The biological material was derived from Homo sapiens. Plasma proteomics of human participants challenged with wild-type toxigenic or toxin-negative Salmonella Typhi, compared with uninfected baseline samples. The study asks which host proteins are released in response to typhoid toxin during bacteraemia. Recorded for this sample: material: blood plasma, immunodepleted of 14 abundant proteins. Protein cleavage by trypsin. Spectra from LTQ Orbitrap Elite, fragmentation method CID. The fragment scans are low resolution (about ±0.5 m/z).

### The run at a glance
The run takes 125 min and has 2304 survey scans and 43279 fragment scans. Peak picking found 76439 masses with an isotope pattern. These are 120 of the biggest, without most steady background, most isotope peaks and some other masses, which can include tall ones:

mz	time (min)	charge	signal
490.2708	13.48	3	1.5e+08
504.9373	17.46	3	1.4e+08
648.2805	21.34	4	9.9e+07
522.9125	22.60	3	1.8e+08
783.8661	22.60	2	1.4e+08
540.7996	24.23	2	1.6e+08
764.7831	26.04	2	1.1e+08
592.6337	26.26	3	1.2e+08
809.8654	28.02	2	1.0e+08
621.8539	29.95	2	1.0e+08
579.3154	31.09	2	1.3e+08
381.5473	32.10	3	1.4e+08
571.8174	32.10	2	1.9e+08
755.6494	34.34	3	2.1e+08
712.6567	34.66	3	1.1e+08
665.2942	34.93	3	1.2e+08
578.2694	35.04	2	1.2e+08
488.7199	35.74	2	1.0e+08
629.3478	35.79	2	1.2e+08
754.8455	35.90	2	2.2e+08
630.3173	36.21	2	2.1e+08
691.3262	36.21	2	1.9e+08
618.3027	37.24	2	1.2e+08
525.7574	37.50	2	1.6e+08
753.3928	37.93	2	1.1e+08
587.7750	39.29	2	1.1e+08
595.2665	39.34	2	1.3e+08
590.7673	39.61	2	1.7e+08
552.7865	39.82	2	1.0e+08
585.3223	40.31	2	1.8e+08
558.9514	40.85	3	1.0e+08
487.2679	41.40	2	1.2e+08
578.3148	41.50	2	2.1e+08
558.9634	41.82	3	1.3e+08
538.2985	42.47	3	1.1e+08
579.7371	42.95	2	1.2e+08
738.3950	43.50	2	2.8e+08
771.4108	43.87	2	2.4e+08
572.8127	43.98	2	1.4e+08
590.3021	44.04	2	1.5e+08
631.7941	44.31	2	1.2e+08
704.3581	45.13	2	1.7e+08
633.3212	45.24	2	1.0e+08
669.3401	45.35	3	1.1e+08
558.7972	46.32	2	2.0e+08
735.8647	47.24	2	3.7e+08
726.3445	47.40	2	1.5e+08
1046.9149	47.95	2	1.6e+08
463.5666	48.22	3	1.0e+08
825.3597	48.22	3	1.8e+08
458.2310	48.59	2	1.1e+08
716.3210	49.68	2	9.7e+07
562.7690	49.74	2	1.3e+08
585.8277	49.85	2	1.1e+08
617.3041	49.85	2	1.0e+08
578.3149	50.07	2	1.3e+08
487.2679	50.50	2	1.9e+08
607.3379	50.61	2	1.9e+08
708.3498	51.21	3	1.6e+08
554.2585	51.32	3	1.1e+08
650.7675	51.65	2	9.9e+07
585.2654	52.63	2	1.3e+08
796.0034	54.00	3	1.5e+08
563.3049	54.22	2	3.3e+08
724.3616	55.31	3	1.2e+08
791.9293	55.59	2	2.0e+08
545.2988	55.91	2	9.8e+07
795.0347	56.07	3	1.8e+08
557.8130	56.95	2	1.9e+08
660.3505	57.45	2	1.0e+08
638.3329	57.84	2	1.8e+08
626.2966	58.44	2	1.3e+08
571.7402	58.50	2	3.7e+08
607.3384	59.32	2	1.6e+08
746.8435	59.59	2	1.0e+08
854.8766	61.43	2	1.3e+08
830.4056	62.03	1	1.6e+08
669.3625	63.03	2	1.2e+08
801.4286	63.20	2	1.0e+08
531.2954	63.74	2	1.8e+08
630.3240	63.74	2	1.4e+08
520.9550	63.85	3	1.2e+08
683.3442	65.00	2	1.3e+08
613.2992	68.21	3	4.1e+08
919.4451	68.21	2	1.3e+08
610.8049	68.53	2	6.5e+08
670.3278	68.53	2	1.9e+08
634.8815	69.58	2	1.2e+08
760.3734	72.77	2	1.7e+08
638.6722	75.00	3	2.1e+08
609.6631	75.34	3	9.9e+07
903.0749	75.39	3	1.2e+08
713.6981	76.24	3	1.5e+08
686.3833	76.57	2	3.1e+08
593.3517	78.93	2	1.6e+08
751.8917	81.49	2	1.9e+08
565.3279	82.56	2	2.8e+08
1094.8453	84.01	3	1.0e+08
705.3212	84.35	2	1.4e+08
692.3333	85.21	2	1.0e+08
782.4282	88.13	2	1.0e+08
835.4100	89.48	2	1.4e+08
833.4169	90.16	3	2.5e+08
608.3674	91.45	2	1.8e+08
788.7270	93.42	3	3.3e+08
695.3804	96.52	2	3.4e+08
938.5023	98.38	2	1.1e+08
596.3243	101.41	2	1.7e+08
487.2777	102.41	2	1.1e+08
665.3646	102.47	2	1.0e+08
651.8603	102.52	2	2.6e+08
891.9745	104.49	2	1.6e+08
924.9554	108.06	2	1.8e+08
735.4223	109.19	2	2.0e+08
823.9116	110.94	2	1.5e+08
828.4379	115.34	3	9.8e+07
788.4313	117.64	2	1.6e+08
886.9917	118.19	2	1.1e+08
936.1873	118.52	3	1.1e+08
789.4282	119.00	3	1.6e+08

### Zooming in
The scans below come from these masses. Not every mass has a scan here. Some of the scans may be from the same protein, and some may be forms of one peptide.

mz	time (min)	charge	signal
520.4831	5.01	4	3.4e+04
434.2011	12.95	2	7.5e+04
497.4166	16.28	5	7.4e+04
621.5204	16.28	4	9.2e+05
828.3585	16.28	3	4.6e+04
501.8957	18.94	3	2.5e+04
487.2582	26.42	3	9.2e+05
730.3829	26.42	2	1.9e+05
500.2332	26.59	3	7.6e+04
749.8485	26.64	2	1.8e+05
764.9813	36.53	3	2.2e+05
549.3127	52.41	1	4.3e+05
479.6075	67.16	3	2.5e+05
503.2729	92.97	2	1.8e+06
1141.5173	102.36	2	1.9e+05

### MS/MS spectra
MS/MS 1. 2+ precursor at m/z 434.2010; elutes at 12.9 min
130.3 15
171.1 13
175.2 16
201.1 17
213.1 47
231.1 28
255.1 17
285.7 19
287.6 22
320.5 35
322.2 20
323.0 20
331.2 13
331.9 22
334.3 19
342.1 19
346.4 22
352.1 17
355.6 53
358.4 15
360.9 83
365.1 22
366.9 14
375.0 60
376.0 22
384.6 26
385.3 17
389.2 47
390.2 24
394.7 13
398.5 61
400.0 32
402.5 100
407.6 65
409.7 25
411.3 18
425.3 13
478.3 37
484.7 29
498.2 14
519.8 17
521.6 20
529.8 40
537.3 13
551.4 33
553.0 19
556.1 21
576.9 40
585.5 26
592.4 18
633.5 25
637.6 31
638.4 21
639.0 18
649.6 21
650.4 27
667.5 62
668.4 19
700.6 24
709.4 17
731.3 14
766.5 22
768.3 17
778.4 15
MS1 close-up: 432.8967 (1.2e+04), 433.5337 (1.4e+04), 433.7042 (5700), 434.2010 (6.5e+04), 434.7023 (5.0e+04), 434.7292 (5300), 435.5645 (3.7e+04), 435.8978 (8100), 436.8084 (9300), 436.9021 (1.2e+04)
What it could be: no confident match

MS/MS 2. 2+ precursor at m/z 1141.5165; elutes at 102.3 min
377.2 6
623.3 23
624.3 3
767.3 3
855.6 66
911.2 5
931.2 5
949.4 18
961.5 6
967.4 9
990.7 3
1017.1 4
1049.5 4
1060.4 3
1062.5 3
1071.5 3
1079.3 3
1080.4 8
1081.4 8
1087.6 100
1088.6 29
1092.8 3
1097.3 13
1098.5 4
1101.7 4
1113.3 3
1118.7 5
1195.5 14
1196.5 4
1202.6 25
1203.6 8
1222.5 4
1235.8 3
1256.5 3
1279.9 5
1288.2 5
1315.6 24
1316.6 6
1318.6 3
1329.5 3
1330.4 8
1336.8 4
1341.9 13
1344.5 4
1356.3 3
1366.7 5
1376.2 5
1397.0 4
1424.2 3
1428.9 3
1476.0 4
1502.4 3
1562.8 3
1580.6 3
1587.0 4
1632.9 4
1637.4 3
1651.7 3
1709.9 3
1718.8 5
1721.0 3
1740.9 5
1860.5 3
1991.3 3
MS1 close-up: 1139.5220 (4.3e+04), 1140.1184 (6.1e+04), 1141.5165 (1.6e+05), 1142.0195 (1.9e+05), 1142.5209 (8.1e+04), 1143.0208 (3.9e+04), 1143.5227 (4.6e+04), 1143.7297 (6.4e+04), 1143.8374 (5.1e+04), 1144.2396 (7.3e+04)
What it could be:
- C(+39.99)ADDQPPSILDPPDQVQFEK (prob. 0.35)
From: Hepatocyte growth factor-like protein (MST1, P26927), if the peptide is right
Interpreted peaks:
m/z 1087.6: y9
m/z 1202.6: y10
m/z 1315.6: y11
m/z 1709.9: y15
m/z 855.6: y15²⁺
m/z 767.3: b7
m/z 967.4: b9
m/z 1080.4: b10
m/z 1195.5: b11
m/z 949.4: b9-H2O
m/z 1062.5: b10-H2O
m/z 1088.6: y9+i
m/z 1196.5: b11+i
m/z 1203.6: y10+i
m/z 1316.6: y11+i

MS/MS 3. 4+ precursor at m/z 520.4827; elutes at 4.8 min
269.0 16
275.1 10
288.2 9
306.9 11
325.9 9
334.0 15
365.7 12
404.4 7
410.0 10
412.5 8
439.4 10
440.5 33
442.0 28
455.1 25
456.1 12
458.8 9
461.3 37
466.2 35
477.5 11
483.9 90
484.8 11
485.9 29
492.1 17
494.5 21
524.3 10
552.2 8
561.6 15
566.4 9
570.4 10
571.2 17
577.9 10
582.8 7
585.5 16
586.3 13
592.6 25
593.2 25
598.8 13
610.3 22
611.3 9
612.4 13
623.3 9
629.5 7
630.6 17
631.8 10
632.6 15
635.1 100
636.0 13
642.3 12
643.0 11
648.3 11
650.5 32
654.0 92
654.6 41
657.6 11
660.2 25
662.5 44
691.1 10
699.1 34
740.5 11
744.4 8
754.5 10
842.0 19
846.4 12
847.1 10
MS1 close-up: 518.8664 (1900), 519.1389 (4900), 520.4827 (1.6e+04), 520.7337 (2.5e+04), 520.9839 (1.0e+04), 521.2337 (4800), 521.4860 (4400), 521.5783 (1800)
What it could be:
- MHEGDEGPGHHHKPGLGEGT (prob. 0.99)
From: Protein S100-A9 (S100A9, P06702)
Interpreted peaks:
m/z 585.5: y11²⁺
m/z 662.5: y13²⁺
m/z 691.1: y14²⁺
m/z 269.0: b2
m/z 455.1: b4
m/z 699.1: b6
m/z 524.3: b10²⁺
m/z 483.9: b13³⁺
m/z 635.1: b18³⁺
m/z 654.0: b19³⁺
m/z 552.2: b5-H2O

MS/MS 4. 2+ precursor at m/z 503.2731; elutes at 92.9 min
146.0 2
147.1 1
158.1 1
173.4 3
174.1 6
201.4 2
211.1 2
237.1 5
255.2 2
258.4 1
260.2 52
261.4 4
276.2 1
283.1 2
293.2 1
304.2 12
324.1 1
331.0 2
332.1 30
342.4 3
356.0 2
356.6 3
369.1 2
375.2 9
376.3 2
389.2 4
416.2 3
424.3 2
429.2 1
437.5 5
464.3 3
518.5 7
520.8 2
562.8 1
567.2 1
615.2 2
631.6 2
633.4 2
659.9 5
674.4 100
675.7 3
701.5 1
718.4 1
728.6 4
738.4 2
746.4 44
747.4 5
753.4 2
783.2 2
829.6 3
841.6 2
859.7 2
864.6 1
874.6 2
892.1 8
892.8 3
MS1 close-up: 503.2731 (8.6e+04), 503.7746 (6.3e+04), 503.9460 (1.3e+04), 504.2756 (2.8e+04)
What it could be:
- MQAINTSIK (prob. 0.50)
- SSISIAWNK (prob. 0.05)
From: Isoform 4 of Transient receptor potential cation channel subfamily M member 8 (TRPM8, Q7Z2W7-4), if the peptide is right
Interpreted peaks (first sequence):
m/z 416.2: a4
m/z 260.2: y2 or b2
m/z 746.4: y7 or b7

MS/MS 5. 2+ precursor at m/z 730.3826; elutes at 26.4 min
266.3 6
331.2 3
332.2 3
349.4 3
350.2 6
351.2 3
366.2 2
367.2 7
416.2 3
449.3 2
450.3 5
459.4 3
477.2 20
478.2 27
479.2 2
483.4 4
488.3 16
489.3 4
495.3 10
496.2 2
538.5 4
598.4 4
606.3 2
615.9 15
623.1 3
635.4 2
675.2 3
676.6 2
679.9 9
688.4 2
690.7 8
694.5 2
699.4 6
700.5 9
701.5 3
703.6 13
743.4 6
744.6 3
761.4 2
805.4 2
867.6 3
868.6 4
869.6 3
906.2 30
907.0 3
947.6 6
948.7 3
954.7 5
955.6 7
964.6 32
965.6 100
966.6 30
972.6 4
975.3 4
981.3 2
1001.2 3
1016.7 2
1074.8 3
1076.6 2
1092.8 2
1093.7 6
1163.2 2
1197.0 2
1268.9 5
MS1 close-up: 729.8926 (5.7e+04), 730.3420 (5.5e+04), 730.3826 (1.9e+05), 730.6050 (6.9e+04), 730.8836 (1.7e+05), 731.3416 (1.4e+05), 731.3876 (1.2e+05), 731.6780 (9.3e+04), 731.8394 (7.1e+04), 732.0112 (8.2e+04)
What it could be:
- QTHQPPAPN(+0.98)SLIR (prob. 0.85)
From: Complement C1q subcomponent subunit C (C1QC, P02747)
Interpreted peaks:
m/z 488.3: y4
m/z 700.5: y6
m/z 868.6: y8
m/z 965.6: y9
m/z 483.4: y9²⁺
m/z 1093.7: y10
m/z 615.9: y11²⁺
m/z 367.2: b3
m/z 495.3: b4
m/z 972.6: b9
m/z 947.6: y9-H2O
m/z 1076.6: y10-NH3
m/z 349.4: b3-H2O
m/z 350.2: b3-NH3
m/z 477.2: b4-H2O
m/z 478.2: b4-NH3
m/z 743.4: b7-NH3
m/z 479.2: b4-NH3+i
m/z 489.3: y4+i
m/z 496.2: b4+i
m/z 701.5: y6+i
m/z 744.6: b7-NH3+i
m/z 869.6: y8+i
m/z 948.7: y9-H2O+i
m/z 966.6: y9+i

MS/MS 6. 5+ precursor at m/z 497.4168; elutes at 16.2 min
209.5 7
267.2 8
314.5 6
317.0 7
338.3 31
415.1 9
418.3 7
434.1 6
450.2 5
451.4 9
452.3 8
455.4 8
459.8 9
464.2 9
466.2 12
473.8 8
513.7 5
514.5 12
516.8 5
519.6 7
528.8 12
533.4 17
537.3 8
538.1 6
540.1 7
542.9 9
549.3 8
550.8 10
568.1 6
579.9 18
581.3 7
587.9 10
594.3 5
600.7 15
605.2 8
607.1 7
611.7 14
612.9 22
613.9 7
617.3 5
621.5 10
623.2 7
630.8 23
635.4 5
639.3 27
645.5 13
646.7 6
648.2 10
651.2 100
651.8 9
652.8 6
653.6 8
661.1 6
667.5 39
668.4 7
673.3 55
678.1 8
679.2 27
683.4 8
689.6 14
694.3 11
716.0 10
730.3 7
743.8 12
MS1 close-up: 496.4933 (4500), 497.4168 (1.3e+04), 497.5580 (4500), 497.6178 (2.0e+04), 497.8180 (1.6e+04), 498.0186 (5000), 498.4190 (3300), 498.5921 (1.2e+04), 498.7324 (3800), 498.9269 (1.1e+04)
What it could be:
- RC(+57.02)TDDVRPQDC(+57.02)YHGAGEQYR (prob. 0.95)
From: Hepatocyte growth factor-like protein (MST1, P26927) (or a close relative)
Interpreted peaks:
m/z 338.3: y2
m/z 466.2: y3
m/z 579.9: y14³⁺
m/z 651.2: y16³⁺
m/z 689.6: y17³⁺
m/z 418.3: b3
m/z 533.4: b4
m/z 267.2: b4²⁺
m/z 648.2: b5
m/z 673.3: b17³⁺
m/z 730.3: b6-NH3

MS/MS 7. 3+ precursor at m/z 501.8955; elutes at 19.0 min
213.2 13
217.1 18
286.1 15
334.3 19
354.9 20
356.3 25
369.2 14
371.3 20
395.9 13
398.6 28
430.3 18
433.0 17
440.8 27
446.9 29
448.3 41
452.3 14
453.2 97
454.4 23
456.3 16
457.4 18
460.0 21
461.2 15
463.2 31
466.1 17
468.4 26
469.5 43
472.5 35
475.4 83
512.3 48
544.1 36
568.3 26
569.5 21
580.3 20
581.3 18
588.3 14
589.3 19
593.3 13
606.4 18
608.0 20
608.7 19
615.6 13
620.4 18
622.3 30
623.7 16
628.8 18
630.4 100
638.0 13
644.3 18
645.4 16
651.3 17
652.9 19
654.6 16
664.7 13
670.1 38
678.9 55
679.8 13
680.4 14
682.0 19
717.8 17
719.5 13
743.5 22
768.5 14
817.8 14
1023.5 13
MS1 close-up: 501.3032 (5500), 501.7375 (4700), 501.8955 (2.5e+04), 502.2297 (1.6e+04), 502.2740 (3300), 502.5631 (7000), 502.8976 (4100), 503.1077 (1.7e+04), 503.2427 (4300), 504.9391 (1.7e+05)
What it could be:
- FPVHPGTAEC(+57.02)C(+57.02)TK (prob. 0.98)
From: Vitamin D-binding protein (GC, P02774)
Interpreted peaks:
m/z 568.3: y4
m/z 768.5: y6
m/z 1023.5: y9
m/z 512.3: y9²⁺
m/z 630.4: y11²⁺
m/z 678.9: y12²⁺
m/z 453.2: y12³⁺
m/z 628.8: b11²⁺
m/z 217.1: a2
m/z 463.2: b4-H2O or y8²⁺

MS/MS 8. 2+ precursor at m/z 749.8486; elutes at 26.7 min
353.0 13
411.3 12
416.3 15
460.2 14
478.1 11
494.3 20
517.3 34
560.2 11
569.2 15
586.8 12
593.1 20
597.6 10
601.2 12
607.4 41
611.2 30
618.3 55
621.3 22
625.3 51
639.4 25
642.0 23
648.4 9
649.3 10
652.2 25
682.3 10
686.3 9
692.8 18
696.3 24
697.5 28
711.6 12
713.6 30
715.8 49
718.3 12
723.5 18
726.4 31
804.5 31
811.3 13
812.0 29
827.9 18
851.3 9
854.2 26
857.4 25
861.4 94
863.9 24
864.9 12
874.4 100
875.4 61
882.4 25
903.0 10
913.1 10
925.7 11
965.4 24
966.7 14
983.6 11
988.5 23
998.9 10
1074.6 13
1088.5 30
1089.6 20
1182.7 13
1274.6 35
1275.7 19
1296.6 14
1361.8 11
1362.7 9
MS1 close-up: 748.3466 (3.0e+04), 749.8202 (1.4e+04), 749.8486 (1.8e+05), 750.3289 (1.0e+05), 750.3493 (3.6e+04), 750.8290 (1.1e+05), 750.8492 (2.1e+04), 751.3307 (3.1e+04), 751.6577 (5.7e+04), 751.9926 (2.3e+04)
What it could be:
- HSWTIPEDGNSQK (prob. 0.99)
From: Multimerin-1 (MMRN1, Q13201)
Interpreted peaks:
m/z 648.4: y6
m/z 874.4: y8
m/z 1088.5: y10
m/z 1274.6: y11
m/z 1361.8: y12
m/z 411.3: b3
m/z 625.3: b5
m/z 851.3: b7
m/z 857.4: y8-NH3
m/z 607.4: b5-H2O
m/z 494.3: b4-H2O or y9²⁺
m/z 875.4: y8+i
m/z 1089.6: y10+i
m/z 1275.7: y11+i
m/z 1362.7: y12+i

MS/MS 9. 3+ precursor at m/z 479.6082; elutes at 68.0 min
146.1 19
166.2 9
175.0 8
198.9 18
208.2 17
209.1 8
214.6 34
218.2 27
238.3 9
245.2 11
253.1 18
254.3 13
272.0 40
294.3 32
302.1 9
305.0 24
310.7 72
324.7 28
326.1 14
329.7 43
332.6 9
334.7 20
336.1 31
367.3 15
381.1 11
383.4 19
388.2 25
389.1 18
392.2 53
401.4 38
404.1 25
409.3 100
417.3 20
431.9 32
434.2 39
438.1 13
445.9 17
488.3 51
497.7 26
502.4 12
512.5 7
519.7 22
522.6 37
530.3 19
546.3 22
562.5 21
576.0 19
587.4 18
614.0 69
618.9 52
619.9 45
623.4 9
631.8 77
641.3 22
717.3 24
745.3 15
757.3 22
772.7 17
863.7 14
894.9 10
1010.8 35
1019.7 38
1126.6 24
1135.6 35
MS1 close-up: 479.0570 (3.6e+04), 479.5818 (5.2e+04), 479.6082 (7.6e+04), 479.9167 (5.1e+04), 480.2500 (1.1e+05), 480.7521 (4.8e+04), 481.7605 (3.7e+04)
What it could be:
- QRIHDKAVALER via the M+1 peak (prob. 0.99)
From: Myomegalin (PDE4DIP, Q5VU43)
Interpreted peaks:
m/z 175.0: y1
m/z 417.3: y3
m/z 488.3: y4
m/z 587.4: y5
m/z 294.3: y5²⁺
m/z 329.7: y6²⁺
m/z 519.7: y9²⁺
m/z 1019.7: b9
m/z 631.8: b11²⁺

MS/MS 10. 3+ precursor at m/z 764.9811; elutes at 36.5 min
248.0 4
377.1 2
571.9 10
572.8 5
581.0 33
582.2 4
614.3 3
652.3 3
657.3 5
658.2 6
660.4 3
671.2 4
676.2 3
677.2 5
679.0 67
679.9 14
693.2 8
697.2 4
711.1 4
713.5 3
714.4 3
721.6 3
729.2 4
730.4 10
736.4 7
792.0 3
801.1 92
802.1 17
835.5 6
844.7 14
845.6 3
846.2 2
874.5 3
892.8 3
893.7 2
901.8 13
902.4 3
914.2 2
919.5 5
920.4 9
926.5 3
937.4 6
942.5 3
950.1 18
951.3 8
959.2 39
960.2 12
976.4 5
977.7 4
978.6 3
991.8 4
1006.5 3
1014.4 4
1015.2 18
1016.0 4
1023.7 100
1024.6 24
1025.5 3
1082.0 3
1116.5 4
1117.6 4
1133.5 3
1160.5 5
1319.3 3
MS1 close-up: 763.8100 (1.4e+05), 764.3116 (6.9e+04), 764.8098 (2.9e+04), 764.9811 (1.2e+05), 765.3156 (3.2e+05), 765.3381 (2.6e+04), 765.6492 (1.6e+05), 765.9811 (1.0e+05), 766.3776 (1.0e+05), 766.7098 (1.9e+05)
What it could be:
- SC(+57.02)ES(+27.99)NSPFPVHPGTAEC(+57.02)C(+57.02)TK (prob. 0.65)
- (+27.99)-SC(+57.02)ESNSPFPVHPGTAEC(+57.02)C(+57.02)TK (prob. 0.20)
From: Vitamin D-binding protein (GC, P02774)
Interpreted peaks (first sequence):
m/z 697.2: y5
m/z 926.5: y8
m/z 1160.5: y10
m/z 581.0: y10²⁺
m/z 679.0: y12²⁺
m/z 801.1: y14²⁺
m/z 844.7: y15²⁺
m/z 901.8: y16²⁺
m/z 959.2: y17²⁺
m/z 377.1: b3
m/z 693.2: b6
m/z 937.4: b8
m/z 1133.5: b10
m/z 571.9: y10-H2O²⁺
m/z 950.1: y17-H2O²⁺
m/z 676.2: b6-NH3
m/z 920.4: b8-NH3
m/z 730.4: y19-H2O³⁺ or y19-NH3³⁺
m/z 1023.7: y18²⁺ or b18²⁺

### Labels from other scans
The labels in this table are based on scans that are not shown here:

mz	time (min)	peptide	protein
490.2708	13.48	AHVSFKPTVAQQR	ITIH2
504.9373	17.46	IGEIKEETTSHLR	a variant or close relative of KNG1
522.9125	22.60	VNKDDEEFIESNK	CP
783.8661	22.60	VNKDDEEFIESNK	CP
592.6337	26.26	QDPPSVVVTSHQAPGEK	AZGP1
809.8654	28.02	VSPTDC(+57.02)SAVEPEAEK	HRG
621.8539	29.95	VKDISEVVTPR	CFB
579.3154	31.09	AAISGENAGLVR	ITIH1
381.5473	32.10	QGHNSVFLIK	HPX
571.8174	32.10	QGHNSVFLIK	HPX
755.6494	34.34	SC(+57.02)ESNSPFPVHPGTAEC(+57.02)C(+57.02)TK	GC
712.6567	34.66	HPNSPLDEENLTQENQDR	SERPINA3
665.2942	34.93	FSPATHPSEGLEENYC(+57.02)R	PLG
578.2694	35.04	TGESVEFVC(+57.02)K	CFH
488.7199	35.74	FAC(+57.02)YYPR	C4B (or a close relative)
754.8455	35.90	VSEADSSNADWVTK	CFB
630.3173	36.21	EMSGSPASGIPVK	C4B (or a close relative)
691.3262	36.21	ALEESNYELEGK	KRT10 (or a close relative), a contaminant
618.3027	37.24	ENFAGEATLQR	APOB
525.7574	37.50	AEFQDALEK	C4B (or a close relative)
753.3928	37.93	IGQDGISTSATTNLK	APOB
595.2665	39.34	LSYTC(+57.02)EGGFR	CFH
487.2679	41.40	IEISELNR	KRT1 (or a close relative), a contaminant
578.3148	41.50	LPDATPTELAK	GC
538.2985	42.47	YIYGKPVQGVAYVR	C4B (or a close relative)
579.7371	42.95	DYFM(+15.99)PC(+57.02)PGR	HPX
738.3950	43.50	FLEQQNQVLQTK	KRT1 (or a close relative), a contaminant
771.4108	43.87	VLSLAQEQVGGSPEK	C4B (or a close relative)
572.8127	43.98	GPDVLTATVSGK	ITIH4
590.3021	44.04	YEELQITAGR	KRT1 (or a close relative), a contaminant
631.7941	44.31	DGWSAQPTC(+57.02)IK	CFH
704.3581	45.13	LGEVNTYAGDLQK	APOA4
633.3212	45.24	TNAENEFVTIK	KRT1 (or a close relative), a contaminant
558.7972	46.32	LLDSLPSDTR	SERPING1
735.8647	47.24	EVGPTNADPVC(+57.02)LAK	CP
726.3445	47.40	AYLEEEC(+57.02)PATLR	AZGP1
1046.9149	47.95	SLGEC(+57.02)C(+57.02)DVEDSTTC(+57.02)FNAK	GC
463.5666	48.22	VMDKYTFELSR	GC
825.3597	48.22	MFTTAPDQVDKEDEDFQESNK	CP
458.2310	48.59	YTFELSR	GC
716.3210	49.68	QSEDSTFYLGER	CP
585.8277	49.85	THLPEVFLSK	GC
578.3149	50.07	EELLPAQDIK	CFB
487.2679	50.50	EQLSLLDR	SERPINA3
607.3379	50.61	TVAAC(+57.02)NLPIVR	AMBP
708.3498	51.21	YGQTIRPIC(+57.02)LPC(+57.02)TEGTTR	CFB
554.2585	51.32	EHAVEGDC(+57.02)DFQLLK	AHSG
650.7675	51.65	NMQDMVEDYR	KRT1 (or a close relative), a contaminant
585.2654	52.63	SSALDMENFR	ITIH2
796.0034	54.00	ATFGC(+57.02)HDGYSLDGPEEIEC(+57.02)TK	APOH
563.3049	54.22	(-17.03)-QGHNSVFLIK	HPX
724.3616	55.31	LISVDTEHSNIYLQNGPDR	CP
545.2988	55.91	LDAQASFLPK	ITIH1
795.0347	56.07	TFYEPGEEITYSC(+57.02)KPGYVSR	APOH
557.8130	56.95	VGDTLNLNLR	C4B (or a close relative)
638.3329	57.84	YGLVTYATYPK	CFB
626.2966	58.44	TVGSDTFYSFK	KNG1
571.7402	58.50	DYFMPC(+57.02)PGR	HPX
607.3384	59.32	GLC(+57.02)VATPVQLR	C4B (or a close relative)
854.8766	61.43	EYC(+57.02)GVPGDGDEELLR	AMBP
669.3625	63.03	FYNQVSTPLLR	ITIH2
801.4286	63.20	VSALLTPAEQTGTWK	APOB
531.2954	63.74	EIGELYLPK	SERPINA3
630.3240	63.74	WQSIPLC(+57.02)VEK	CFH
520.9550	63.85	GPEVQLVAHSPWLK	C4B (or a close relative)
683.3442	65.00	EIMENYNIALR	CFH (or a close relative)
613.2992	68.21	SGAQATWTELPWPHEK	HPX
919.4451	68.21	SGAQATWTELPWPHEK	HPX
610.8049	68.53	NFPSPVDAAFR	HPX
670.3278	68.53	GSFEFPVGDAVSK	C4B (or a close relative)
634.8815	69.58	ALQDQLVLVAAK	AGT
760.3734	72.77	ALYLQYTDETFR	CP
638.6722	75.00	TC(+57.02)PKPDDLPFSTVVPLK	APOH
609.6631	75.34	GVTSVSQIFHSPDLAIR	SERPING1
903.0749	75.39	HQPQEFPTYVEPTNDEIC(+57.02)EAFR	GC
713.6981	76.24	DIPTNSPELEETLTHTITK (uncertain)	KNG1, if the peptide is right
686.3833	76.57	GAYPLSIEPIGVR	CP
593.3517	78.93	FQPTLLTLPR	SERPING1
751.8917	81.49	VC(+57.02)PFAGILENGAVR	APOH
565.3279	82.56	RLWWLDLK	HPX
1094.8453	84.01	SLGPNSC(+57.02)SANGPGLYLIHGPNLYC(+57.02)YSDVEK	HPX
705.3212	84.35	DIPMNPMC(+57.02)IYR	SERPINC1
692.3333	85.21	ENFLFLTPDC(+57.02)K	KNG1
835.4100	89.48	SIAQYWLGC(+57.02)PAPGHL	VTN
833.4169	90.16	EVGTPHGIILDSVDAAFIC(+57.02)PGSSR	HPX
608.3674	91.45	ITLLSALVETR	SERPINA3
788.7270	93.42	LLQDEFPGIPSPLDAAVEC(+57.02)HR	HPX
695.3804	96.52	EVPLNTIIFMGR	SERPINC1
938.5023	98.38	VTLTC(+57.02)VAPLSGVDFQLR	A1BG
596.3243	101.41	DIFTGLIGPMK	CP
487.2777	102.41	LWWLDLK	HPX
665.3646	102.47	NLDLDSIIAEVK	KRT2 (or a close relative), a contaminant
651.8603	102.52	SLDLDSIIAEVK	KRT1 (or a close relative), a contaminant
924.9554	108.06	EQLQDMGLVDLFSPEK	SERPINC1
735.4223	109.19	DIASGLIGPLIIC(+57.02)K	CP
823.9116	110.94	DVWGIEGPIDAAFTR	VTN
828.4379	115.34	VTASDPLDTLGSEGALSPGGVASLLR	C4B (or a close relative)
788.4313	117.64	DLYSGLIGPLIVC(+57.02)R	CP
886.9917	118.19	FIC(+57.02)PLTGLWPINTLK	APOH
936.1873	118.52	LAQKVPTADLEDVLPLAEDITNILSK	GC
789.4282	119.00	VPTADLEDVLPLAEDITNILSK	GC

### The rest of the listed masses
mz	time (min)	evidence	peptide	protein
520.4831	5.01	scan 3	MHEGDEGPGHHHKPGLGEGT	S100A9
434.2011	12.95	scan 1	unlabelled	-
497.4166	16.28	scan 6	RC(+57.02)TDDVRPQDC(+57.02)YHGAGEQYR	MST1 (or a close relative)
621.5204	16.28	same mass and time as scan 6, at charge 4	RC(+57.02)TDDVRPQDC(+57.02)YHGAGEQYR	MST1 (or a close relative)
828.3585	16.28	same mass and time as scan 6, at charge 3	RC(+57.02)TDDVRPQDC(+57.02)YHGAGEQYR	MST1 (or a close relative)
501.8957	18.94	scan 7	FPVHPGTAEC(+57.02)C(+57.02)TK	GC
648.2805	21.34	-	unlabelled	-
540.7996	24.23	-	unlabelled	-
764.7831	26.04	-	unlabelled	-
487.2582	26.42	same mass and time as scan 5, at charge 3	QTHQPPAPN(+0.98)SLIR	C1QC
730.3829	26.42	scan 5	QTHQPPAPN(+0.98)SLIR	C1QC
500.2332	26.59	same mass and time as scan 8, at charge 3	HSWTIPEDGNSQK	MMRN1
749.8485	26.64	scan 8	HSWTIPEDGNSQK	MMRN1
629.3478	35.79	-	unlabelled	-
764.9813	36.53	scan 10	SC(+57.02)ES(+27.99)NSPFPVHPGTAEC(+57.02)C(+57.02)TK (site uncertain)	GC
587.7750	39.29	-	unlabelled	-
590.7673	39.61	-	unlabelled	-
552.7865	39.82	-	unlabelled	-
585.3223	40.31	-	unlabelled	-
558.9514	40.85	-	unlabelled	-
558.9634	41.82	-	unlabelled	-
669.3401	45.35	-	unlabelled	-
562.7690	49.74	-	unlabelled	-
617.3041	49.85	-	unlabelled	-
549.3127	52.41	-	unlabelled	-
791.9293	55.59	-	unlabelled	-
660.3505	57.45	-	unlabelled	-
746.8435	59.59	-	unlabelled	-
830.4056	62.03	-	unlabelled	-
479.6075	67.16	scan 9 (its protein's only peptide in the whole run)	QRIHDKAVALER via the M+1 peak	PDE4DIP (rests on one peptide)
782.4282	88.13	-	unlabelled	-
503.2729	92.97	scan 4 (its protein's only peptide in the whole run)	MQAINTSIK (only a guess)	TRPM8, if the peptide is right (rests on one peptide)
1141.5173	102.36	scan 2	C(+39.99)ADDQPPSILDPPDQVQFEK (only a guess)	MST1, if the peptide is right
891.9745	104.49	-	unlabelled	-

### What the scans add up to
- Scans 7 and 10: 2 peptides of Vitamin D-binding protein (GC, P02774). These scans cover residues 95-114 of its 474 residues.